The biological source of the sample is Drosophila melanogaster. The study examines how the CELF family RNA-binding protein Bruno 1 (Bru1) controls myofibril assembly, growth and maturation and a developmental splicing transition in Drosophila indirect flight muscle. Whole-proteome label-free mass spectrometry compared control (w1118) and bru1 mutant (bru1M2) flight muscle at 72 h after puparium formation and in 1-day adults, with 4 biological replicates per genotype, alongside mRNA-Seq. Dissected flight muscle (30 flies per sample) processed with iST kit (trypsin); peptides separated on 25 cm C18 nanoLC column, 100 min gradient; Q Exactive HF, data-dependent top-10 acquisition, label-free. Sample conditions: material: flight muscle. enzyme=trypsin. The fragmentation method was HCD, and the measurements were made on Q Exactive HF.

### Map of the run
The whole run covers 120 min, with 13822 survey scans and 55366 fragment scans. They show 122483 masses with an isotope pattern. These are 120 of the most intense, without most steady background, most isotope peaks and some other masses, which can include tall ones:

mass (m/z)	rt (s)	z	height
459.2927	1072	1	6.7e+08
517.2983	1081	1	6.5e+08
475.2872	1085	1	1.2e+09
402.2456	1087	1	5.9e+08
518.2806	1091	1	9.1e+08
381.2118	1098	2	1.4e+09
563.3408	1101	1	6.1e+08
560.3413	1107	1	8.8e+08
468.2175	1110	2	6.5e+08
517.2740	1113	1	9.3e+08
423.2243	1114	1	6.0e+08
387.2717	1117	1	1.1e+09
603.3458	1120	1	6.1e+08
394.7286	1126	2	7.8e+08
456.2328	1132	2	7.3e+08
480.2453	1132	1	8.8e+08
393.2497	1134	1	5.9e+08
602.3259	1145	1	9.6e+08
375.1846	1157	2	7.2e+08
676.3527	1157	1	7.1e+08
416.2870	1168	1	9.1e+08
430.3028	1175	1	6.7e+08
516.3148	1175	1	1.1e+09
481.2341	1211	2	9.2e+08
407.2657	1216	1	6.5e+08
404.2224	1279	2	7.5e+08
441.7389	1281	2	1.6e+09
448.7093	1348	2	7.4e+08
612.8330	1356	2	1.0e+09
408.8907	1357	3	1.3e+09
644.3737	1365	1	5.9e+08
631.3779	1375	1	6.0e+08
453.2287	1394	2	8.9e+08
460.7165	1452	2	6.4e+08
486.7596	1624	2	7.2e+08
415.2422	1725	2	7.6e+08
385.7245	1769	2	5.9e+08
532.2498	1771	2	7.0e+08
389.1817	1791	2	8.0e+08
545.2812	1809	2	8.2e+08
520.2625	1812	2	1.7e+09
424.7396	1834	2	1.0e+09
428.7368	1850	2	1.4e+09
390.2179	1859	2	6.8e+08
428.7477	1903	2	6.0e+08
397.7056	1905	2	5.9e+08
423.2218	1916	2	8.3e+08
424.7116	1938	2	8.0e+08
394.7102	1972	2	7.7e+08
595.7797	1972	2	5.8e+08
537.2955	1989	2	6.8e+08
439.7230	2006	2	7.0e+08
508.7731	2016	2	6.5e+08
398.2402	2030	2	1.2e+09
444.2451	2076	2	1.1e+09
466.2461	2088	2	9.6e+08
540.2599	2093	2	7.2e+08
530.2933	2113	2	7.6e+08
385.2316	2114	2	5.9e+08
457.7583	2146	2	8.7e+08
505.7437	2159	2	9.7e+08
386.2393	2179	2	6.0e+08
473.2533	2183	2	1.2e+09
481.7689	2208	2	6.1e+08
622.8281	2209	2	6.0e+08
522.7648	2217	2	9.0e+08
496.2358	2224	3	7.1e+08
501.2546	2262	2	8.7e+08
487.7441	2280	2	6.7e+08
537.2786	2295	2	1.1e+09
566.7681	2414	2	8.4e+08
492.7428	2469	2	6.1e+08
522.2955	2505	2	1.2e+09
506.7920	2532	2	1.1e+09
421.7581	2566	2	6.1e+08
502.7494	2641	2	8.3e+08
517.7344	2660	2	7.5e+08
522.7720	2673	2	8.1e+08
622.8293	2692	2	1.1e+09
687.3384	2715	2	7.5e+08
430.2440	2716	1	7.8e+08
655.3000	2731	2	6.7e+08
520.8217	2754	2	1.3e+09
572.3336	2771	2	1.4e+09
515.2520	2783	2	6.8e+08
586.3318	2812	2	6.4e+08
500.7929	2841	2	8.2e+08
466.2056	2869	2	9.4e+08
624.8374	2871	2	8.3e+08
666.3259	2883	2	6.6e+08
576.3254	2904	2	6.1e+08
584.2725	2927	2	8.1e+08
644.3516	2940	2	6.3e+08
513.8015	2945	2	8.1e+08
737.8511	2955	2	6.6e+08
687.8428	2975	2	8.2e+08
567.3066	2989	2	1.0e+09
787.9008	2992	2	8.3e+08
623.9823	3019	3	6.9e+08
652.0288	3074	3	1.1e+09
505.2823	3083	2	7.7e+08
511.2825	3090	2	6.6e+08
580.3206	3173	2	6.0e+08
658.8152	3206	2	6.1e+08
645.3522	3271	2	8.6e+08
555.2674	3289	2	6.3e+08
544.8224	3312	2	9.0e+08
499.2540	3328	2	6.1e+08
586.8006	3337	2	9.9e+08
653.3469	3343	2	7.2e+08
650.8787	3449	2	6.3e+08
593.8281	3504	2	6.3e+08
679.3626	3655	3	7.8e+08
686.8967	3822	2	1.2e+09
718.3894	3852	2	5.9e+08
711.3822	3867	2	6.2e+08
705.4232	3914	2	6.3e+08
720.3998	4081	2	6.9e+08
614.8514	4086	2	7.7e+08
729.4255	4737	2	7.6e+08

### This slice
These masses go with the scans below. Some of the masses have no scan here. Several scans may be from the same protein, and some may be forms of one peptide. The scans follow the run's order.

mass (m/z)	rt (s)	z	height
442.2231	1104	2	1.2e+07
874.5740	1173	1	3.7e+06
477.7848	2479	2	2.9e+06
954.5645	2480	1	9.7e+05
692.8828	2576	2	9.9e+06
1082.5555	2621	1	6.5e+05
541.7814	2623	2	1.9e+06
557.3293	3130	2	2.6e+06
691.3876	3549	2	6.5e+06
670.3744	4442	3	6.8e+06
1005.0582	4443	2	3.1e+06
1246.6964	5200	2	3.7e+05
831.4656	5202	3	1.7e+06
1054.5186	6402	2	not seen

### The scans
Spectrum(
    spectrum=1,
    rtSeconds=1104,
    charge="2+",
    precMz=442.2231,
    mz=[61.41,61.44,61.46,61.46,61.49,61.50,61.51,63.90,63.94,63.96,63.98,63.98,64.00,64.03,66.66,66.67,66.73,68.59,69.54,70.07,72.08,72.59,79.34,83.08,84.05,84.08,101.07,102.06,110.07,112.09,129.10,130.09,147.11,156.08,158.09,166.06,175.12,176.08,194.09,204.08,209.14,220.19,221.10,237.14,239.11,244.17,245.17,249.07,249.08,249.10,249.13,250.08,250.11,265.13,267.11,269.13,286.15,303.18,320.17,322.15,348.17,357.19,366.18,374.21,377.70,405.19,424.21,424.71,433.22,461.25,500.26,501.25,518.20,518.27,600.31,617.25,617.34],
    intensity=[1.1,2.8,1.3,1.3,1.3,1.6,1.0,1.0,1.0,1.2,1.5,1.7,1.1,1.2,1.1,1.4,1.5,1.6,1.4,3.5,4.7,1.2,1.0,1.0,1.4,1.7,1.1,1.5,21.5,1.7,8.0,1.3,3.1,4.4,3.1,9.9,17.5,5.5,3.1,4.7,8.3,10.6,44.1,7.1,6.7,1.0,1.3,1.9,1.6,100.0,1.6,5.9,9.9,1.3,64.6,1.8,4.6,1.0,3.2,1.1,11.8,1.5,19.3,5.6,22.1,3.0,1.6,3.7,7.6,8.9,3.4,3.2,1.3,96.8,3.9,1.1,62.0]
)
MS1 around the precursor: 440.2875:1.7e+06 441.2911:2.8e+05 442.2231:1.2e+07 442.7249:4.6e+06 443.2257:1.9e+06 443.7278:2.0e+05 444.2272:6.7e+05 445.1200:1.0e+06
Proposed sequence: EHVGSAQR 99%
Protein: FI07257p (mRpL2-RA, B5RJ52)
Assigned peaks:
- Imm-V, 72.08
- Imm-E-H2O, 84.05
- Imm-Q, 101.07
- a1, 102.06
- Imm-H, 110.07
- Imm-R-NH3, 112.09
- y1-NH3, 158.09
- y1, 175.12
- int(HV-CO), 209.14
- int(HV), 237.14
- a2, 239.11
- b2-H2O, 249.10
- b2, 267.11
- y2-NH3, 286.15
- y2, 303.18
- b3-H2O, 348.17
- y3-NH3, 357.19
- b3, 366.18
- y3, 374.21
- y7^2+, 377.70
- b4-H2O, 405.19
- precursor-H2O^2+, 433.22
- y4, 461.25
- y5-H2O, 500.26
- y5, 518.27
- y6-NH3, 600.31
- y6, 617.34

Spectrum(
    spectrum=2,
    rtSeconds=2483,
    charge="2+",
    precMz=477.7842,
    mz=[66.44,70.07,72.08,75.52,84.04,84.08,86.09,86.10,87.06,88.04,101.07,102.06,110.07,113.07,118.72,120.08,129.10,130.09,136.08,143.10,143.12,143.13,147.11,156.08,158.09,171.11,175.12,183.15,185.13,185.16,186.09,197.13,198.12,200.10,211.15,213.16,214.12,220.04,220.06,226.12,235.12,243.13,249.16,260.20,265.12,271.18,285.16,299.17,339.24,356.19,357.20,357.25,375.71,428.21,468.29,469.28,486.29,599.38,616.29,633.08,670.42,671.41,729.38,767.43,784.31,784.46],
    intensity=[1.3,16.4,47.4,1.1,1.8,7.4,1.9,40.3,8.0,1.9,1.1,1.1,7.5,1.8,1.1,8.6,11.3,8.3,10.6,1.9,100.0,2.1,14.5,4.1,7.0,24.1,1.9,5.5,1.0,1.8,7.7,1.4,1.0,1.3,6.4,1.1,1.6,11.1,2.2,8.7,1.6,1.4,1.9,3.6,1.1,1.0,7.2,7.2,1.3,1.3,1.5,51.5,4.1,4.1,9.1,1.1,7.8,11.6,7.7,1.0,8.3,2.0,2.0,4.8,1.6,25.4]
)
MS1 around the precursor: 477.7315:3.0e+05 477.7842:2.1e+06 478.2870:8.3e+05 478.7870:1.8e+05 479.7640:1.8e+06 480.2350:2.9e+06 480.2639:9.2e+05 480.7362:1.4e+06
Proposed sequence: AVNALEPIK 99%
Protein: Glutathione S-transferase S1 (GstS1, P41043)
Assigned peaks:
- Imm-P, 70.07
- Imm-V, 72.08
- Imm-E-H2O, 84.04
- Imm-K-NH3, 84.08
- Imm-L/I, 86.10
- Imm-N, 87.06
- Imm-E, 102.06
- y1-H2O, 129.10
- y1-NH3, 130.09
- a2, 143.12
- y1, 147.11
- int(NA-CO), 158.09
- b2, 171.11
- int(PI-CO), 183.15
- int(AL), 185.13
- int(NA), 186.09
- int(PI), 211.15
- int(VN), 214.12
- int(LE), 243.13
- y2, 260.20
- b3, 285.16
- int(NAL), 299.17
- y3-H2O, 339.24
- b4, 356.19
- y3, 357.25
- int(NALE), 428.21
- y4-H2O, 468.29
- y4, 486.29
- y5, 599.38
- y6, 670.42
- y7-NH3, 767.43
- y7, 784.46

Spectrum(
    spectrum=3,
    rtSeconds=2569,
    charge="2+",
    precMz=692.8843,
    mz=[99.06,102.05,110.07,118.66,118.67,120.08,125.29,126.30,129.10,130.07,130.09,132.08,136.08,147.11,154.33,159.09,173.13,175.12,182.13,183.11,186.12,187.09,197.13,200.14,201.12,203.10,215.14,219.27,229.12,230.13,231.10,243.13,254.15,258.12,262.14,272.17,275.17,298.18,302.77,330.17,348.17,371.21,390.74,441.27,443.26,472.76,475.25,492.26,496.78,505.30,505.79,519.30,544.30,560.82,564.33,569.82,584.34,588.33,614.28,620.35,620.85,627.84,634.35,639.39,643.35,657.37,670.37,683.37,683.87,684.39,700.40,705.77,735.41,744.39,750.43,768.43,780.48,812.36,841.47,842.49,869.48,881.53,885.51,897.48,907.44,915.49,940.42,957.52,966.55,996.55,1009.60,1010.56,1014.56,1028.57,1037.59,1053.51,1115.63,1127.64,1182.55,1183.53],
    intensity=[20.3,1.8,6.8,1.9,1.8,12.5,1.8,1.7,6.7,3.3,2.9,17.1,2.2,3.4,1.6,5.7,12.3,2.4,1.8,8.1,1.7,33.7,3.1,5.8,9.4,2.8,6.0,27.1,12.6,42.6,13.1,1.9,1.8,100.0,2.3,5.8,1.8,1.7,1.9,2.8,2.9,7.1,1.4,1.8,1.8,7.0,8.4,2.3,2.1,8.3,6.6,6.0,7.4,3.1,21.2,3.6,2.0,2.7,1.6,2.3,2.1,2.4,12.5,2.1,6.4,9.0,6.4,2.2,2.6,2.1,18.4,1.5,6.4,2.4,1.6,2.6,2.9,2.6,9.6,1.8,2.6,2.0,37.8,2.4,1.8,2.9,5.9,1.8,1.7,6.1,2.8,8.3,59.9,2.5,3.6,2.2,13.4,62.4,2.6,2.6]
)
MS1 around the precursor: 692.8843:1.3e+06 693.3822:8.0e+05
Proposed sequence: AWIEK[Carbamidomethyl]RPVTEV 75%
Protein: Glutathione S-transferase S1 (GstS1, P41043), if the peptide is right
Assigned peaks:
- Imm-E, 102.05
- Imm-W, 159.09
- int(VT-CO), 173.13
- int(VT-H2O), 183.11
- int(PV), 197.13
- int(VT), 201.12
- int(TE-CO), 203.10
- int(IE-CO), 215.14
- y2-H2O, 229.12
- a2, 230.13
- int(TE), 231.10
- int(IE), 243.13
- b2, 258.12
- int(PVT), 298.18
- y3-H2O, 330.17
- y3, 348.17
- b3, 371.21
- y7^2+, 443.26
- b8^2+, 519.30
- y5, 544.30
- b9-H2O^2+, 560.82
- y9^2+, 564.33
- b9^2+, 569.82
- b10^2+, 634.35
- y10^2+, 657.37
- y6-NH3, 683.37
- precursor-H2O^2+, 683.87
- y6, 700.40
- b6, 841.47
- y7, 885.51
- y8-H2O, 996.55
- a8, 1009.60
- y8, 1014.56
- b8, 1037.59
- y9, 1127.64

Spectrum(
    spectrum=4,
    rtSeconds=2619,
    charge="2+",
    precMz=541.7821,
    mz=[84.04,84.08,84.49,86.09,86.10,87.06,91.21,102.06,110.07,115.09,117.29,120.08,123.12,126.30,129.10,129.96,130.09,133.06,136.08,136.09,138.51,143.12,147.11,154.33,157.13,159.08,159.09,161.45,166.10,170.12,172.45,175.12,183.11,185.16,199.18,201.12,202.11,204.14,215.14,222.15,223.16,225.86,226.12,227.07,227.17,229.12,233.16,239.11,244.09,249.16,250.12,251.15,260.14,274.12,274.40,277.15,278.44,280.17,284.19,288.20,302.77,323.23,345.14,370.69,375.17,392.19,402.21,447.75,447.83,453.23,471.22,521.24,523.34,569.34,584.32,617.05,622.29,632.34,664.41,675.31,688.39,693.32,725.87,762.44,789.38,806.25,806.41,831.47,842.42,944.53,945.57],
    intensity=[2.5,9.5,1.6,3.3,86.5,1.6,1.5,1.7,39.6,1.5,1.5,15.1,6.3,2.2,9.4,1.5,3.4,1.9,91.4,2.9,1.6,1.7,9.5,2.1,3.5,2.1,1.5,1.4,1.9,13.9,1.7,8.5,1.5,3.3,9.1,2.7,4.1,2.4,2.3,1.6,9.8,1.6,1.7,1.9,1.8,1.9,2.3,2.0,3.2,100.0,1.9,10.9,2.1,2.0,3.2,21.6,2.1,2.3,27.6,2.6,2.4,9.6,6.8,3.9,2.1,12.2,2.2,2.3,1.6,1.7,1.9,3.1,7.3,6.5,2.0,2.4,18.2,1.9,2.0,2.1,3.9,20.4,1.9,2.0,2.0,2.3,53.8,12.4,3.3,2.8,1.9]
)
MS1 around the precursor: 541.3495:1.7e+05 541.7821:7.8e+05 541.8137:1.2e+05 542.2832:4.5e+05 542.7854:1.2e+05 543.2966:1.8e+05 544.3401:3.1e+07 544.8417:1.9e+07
Proposed sequence: YILATENMK 99%
Protein: FI07257p (mRpL2-RA, B5RJ52)
Assigned peaks:
- Imm-E-H2O, 84.04
- Imm-K-NH3, 84.08
- Imm-L/I, 86.10
- Imm-N, 87.06
- Imm-E, 102.06
- y1-H2O, 129.10
- y1-NH3, 130.09
- Imm-Y, 136.08
- y1, 147.11
- int(IL-CO), 199.18
- int(IL), 227.17
- int(EN), 244.09
- a2, 249.16
- y2-H2O, 260.14
- b2, 277.15
- int(TEN), 345.14
- y3-NH3, 375.17
- y3, 392.19
- y4, 521.24
- y5, 622.29
- y6-H2O, 675.31
- y6, 693.32
- y7-NH3, 789.38
- y7, 806.41

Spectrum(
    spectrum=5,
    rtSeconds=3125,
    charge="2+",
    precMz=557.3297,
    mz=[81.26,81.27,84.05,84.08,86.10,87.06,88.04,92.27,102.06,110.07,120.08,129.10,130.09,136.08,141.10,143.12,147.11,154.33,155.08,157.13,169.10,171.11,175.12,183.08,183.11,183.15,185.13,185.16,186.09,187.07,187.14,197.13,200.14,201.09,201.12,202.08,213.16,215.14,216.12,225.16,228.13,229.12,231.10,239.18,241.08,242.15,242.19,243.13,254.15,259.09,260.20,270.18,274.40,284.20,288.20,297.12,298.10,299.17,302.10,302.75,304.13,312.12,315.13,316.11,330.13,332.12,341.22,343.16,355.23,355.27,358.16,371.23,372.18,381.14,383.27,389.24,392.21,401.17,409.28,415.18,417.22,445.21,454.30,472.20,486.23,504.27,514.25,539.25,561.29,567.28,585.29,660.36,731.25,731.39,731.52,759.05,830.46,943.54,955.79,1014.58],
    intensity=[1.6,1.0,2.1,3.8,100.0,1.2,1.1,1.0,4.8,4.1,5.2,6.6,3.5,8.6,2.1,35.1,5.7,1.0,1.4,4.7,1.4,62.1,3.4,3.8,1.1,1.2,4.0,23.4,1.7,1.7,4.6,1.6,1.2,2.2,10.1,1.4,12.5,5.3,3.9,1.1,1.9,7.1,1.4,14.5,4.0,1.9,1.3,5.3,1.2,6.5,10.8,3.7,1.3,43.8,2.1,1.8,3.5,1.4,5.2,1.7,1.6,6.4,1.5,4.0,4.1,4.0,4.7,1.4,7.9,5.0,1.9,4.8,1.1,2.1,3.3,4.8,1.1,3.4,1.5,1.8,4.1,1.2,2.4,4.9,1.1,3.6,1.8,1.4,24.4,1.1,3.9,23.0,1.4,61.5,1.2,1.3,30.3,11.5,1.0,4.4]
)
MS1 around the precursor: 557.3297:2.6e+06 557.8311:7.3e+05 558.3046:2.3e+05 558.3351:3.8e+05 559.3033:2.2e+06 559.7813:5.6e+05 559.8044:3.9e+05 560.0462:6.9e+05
Proposed sequence: VALVAVGDELK 99%
Protein: FI07257p (mRpL2-RA, B5RJ52)
Assigned peaks:
- Imm-E-H2O, 84.05
- Imm-K-NH3, 84.08
- Imm-L/I, 86.10
- Imm-D, 88.04
- Imm-E, 102.06
- y1-H2O, 129.10
- y1-NH3, 130.09
- a2, 143.12
- y1, 147.11
- int(AL-CO), 157.13
- b2, 171.11
- int(AL), 185.13
- int(LV-CO), 185.16
- int(LV), 213.16
- int(EL-CO), 215.14
- int(AVG), 228.13
- y2-H2O, 242.19
- int(EL), 243.13
- y2, 260.20
- int(VAV), 270.18
- b3, 284.20
- int(GDE), 302.10
- int(AVGD), 343.16
- a4, 355.27
- int(DEL), 358.16
- y3-H2O, 371.23
- b4, 383.27
- y3, 389.24
- int(VGDE), 401.17
- int(GDEL), 415.18
- b5, 454.30
- y4, 504.27
- y5, 561.29
- y6, 660.36
- y7, 731.39
- y8, 830.46
- y9, 943.54
- y10, 1014.58

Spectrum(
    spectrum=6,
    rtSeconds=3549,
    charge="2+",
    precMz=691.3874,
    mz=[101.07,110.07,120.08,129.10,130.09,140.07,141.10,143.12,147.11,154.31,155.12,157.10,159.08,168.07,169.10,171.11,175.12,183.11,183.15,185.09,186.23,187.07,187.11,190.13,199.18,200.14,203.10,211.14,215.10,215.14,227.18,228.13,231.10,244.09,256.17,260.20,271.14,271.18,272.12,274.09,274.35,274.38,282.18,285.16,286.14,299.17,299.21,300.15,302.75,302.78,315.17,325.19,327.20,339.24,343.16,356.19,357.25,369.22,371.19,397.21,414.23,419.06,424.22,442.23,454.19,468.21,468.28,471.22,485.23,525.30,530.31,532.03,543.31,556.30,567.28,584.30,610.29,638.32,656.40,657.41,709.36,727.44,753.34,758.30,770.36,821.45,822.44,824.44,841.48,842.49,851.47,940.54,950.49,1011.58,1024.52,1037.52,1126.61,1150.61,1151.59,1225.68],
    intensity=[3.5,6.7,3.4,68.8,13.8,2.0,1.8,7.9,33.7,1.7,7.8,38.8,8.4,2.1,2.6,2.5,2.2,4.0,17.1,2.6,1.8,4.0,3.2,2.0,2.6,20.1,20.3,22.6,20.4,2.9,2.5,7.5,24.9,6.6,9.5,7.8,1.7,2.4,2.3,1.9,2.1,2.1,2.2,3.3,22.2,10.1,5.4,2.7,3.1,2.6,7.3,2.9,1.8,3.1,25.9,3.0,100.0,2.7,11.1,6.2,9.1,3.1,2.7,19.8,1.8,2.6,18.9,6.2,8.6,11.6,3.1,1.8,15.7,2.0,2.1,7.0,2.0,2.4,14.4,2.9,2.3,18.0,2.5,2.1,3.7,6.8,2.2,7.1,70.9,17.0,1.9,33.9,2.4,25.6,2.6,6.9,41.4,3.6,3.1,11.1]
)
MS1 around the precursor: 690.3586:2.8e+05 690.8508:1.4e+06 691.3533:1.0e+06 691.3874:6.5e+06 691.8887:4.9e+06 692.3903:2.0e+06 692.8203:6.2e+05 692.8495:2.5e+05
Against scan 2, the neutral mass is about 427.21 Da heavier. Recurring here: that scan's y1, y2 and y3.
Proposed sequence: GVVDAVNALE[Carbamidomethyl]PIK 90%
Protein: Glutathione S-transferase S1 (GstS1, P41043)
Assigned peaks:
- a2, 129.10
- y1-NH3, 130.09
- int(AV-CO), 143.12
- y1, 147.11
- b2, 157.10
- int(DA-CO), 159.08
- int(AV), 171.11
- int(PI-CO), 183.15
- int(DA), 187.07
- int(VD-CO), 187.11
- int(PI), 211.14
- int(VD), 215.10
- b3, 256.17
- y2, 260.20
- int(AVN), 285.16
- int(VDA), 286.14
- int(NAL), 299.17
- int(LE[Carbamidomethyl]), 300.15
- y3-H2O, 339.24
- int(AVNA), 356.19
- y3, 357.25
- b4, 371.19
- int(LE[Carbamidomethyl]P), 397.21
- a5, 414.23
- b5-H2O, 424.22
- b5, 442.23
- int(NALE[Carbamidomethyl]), 485.23
- y4-H2O, 525.30
- y4, 543.31
- y5, 656.40
- b8-NH3, 709.36
- y6, 727.44
- b9-H2O, 821.45
- b9-NH3, 822.44
- y7-NH3, 824.44
- y7, 841.48
- y8, 940.54
- y9, 1011.58
- y10, 1126.61
- y11, 1225.68

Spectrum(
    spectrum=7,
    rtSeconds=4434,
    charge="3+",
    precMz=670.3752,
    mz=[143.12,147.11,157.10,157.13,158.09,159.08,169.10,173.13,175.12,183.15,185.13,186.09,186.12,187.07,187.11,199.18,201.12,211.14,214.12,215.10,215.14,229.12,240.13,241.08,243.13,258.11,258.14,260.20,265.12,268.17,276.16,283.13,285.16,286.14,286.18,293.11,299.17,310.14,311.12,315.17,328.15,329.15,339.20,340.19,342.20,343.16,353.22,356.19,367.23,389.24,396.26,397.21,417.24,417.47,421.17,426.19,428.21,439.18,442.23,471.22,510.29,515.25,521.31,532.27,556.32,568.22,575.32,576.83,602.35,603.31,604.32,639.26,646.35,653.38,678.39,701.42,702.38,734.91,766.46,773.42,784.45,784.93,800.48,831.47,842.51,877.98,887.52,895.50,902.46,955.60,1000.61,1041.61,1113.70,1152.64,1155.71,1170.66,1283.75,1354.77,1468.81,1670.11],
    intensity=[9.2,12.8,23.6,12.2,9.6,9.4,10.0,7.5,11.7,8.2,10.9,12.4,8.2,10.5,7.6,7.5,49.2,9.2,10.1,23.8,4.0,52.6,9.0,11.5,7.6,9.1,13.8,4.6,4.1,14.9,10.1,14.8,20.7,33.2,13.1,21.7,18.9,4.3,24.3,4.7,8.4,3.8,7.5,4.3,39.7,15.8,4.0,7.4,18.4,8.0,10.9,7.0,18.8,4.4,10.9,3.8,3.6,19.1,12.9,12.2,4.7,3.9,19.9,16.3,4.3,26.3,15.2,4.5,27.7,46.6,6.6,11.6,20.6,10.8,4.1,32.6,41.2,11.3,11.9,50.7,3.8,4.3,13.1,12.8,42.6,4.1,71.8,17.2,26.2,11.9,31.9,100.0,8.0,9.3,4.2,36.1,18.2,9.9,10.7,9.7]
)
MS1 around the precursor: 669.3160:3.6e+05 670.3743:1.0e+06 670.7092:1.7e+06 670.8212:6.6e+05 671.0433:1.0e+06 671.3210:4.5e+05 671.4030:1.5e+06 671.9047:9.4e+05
Against scan 6, this peptide measures about 627.34 Da heavier. Shared peaks include that scan's b2, b5 and y1. Moved by the same mass: scan 6's y4 to 1170.66 (y9 here), y5 to 1283.75 (y10 here), y6 to 1354.77 (y11 here), y7 to 1468.81 (y12 here).
Proposed sequence: GVVDAVNALEPIK[Carbamidomethyl]AWIEK 75%
Protein: Glutathione S-transferase S1 (GstS1, P41043), if the peptide is right
Assigned peaks:
- y1, 147.11
- b2, 157.10
- y2-H2O, 258.14
- y2, 276.16
- int(AVN), 285.16
- int(VDA), 286.14
- int(NAL), 299.17
- y5-NH3^2+, 315.17
- int(LEP), 340.19
- int(AVNA), 356.19
- y3, 389.24
- int(PIK[Carbamidomethyl]), 396.26
- int(NALE), 428.21
- b5, 442.23
- y8^2+, 521.31
- y4, 575.32
- y9-H2O^2+, 576.83
- y5, 646.35
- int(PIK[Carbamidomethyl]AW), 653.38
- y12^2+, 734.91
- int(PIK[Carbamidomethyl]AWI), 766.46
- y13^2+, 784.45
- y6, 831.47
- y8, 1041.61
- y9-H2O, 1152.64
- y9, 1170.66
- y10, 1283.75
- y11, 1354.77
- y12, 1468.81

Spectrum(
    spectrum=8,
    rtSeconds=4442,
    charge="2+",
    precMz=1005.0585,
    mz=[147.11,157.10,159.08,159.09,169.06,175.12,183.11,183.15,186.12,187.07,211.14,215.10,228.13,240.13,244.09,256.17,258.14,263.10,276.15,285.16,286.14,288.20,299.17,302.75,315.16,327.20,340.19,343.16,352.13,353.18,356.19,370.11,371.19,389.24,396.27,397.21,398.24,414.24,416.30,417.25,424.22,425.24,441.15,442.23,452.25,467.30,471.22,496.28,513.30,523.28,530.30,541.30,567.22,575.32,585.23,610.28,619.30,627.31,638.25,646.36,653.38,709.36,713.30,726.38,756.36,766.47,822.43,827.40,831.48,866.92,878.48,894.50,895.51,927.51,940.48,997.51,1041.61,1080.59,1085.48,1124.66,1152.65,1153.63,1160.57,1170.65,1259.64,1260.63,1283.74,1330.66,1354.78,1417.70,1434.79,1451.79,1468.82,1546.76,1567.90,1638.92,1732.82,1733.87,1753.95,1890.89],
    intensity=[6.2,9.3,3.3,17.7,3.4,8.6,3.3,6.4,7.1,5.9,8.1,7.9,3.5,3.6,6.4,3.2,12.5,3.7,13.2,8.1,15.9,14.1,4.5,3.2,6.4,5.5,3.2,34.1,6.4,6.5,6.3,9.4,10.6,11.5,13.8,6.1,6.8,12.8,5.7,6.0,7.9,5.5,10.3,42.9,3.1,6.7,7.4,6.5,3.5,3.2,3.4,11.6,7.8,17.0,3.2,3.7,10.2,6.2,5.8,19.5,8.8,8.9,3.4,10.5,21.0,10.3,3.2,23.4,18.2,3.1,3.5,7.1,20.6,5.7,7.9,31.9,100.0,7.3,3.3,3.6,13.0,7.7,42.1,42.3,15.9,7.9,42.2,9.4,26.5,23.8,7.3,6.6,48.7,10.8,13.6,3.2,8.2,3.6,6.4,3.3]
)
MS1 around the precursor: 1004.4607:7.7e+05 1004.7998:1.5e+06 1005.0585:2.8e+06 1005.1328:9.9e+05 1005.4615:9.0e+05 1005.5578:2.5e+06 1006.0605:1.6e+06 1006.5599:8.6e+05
Relative to scan 6, this peptide measures about 627.34 Da heavier. Recurring here: that scan's b2, b3, b4, b5 and y1. Moved by the same mass: that scan's y4 to 1170.65 (y9 here), y5 to 1283.74 (y10 here), y6 to 1354.78 (y11 here), y7 to 1468.82 (y12 here), y8 to 1567.90 (y13 here).
Proposed sequence: GVVDAVNALEPIK[Carbamidomethyl]AWIEK 90%
Protein: Glutathione S-transferase S1 (GstS1, P41043)
Assigned peaks:
- y1, 147.11
- b2, 157.10
- int(DA-CO), 159.08
- Imm-W, 159.09
- int(PI-CO), 183.15
- int(DA), 187.07
- int(PI), 211.14
- int(VD), 215.10
- b3, 256.17
- y2-H2O, 258.14
- y2, 276.15
- int(AVN), 285.16
- int(VDA), 286.14
- int(NAL), 299.17
- int(LEP), 340.19
- b4-H2O, 353.18
- int(AVNA), 356.19
- b4, 371.19
- y3, 389.24
- int(VNAL), 398.24
- b5-H2O, 424.22
- b5, 442.23
- int(PIK[Carbamidomethyl]A), 467.30
- a6, 513.30
- b6-H2O, 523.28
- b6, 541.30
- y4, 575.32
- y5, 646.36
- int(PIK[Carbamidomethyl]AW), 653.38
- b8-NH3, 709.36
- b8, 726.38
- b9-NH3, 822.43
- y6, 831.48
- y8, 1041.61
- y9-H2O, 1152.65
- y9-NH3, 1153.63
- y9, 1170.65
- y10, 1283.74
- y11, 1354.78
- b14, 1434.79
- y12-NH3, 1451.79
- y12, 1468.82
- y13, 1567.90
- y14, 1638.92
- y15, 1753.95

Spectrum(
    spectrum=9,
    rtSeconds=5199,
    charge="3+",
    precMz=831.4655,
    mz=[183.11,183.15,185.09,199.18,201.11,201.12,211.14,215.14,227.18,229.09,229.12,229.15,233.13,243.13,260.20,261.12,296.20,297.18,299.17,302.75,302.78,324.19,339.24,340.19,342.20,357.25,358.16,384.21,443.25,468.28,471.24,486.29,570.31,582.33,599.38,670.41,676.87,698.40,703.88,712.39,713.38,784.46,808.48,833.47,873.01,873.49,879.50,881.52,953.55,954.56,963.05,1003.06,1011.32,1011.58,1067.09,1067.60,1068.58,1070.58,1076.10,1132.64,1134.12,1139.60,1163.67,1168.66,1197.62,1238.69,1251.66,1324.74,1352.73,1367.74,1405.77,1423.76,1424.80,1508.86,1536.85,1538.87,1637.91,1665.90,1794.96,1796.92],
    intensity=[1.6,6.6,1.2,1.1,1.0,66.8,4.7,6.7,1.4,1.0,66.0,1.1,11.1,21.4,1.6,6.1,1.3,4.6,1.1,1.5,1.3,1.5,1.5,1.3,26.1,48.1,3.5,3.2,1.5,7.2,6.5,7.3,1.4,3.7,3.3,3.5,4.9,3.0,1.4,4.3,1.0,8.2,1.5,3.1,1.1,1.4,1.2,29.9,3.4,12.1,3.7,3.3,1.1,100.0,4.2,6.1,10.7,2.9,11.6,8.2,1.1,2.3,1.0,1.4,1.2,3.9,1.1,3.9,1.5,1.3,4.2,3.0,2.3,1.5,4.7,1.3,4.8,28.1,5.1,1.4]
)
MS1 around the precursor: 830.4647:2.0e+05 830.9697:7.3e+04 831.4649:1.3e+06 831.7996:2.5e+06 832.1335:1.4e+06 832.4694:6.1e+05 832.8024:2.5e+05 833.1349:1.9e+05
Relative to scan 2, this peptide measures about 1537.82 Da heavier. Shared peaks include that scan's y2, y3, y4, y5, y6 and y7.
Proposed sequence: DLLEPYPALRGVVDAVNALEPIK 99%
Protein: Glutathione S-transferase S1 (GstS1, P41043)
Assigned peaks:
- int(PI-CO), 183.15
- int(LL-CO), 199.18
- a2, 201.12
- int(PI), 211.14
- int(LE-CO), 215.14
- int(LL), 227.18
- b2, 229.12
- int(PY-CO), 233.13
- int(LE), 243.13
- y2, 260.20
- int(PY), 261.12
- int(NAL), 299.17
- b3-H2O, 324.19
- y3-H2O, 339.24
- int(LEP), 340.19
- b3, 342.20
- y3, 357.25
- y7-NH3^2+, 384.21
- a4, 443.25
- y4-H2O, 468.28
- b4, 471.24
- y4, 486.29
- y5, 599.38
- y6, 670.41
- int(PYPALR), 698.40
- b13-NH3^2+, 703.88
- y7, 784.46
- y17-NH3^2+, 873.01
- y17^2+, 881.52
- y9, 954.56
- y18^2+, 963.05
- y19-NH3^2+, 1003.06
- y19^2+, 1011.58
- y20-H2O^2+, 1067.09
- y20-H2O^2+ iso1, 1067.60
- y20^2+, 1076.10
- y21^2+, 1132.64
- b12, 1324.74

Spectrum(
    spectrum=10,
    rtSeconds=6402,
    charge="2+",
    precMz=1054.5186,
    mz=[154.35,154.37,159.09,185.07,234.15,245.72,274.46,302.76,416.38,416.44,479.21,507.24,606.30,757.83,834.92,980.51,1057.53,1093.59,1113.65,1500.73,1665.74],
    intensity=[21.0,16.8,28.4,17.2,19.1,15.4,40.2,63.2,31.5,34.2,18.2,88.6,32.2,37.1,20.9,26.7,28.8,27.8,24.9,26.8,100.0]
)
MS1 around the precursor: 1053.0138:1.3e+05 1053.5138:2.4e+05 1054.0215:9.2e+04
Proposed sequence: LSNPEHNKEHVGSAQRM[Oxidation]R selected as M+2 55%
Protein: FI07257p (mRpL2-RA, B5RJ52), if the peptide is right
Assigned peaks:
- y4, 606.30
- y9, 1057.53
- b14, 1500.73

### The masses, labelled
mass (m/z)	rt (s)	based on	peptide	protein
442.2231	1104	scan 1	EHVGSAQR	mRpL2-RA
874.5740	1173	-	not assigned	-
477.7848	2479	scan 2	AVNALEPIK	GstS1
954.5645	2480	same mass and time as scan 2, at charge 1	AVNALEPIK	GstS1
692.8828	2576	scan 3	AWIEK[Carbamidomethyl]RPVTEV (uncertain)	GstS1, if the peptide is right
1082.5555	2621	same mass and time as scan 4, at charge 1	YILATENMK	mRpL2-RA
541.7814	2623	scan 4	YILATENMK	mRpL2-RA
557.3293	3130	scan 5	VALVAVGDELK	mRpL2-RA
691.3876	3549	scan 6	GVVDAVNALE[Carbamidomethyl]PIK	GstS1
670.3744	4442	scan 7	GVVDAVNALEPIK[Carbamidomethyl]AWIEK (uncertain)	GstS1, if the peptide is right
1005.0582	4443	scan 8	GVVDAVNALEPIK[Carbamidomethyl]AWIEK	GstS1
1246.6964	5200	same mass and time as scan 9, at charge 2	DLLEPYPALRGVVDAVNALEPIK	GstS1
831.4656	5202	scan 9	DLLEPYPALRGVVDAVNALEPIK	GstS1
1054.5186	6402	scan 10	LSNPEHNKEHVGSAQRM[Oxidation]R selected as M+2 (uncertain)	mRpL2-RA, if the peptide is right

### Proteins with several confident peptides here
- Scans 1, 4 and 5: 3 peptides of FI07257p (mRpL2-RA, B5RJ52). These scans cover residues 143-162 and 259-266 of its 316 residues. Scan 10 may belong here too.
- Scans 2, 6, 8 and 9: 4 peptides of Glutathione S-transferase S1 (GstS1, P41043). These scans cover residues 216-243 of its 249 residues. Scans 3 and 7 may belong here too.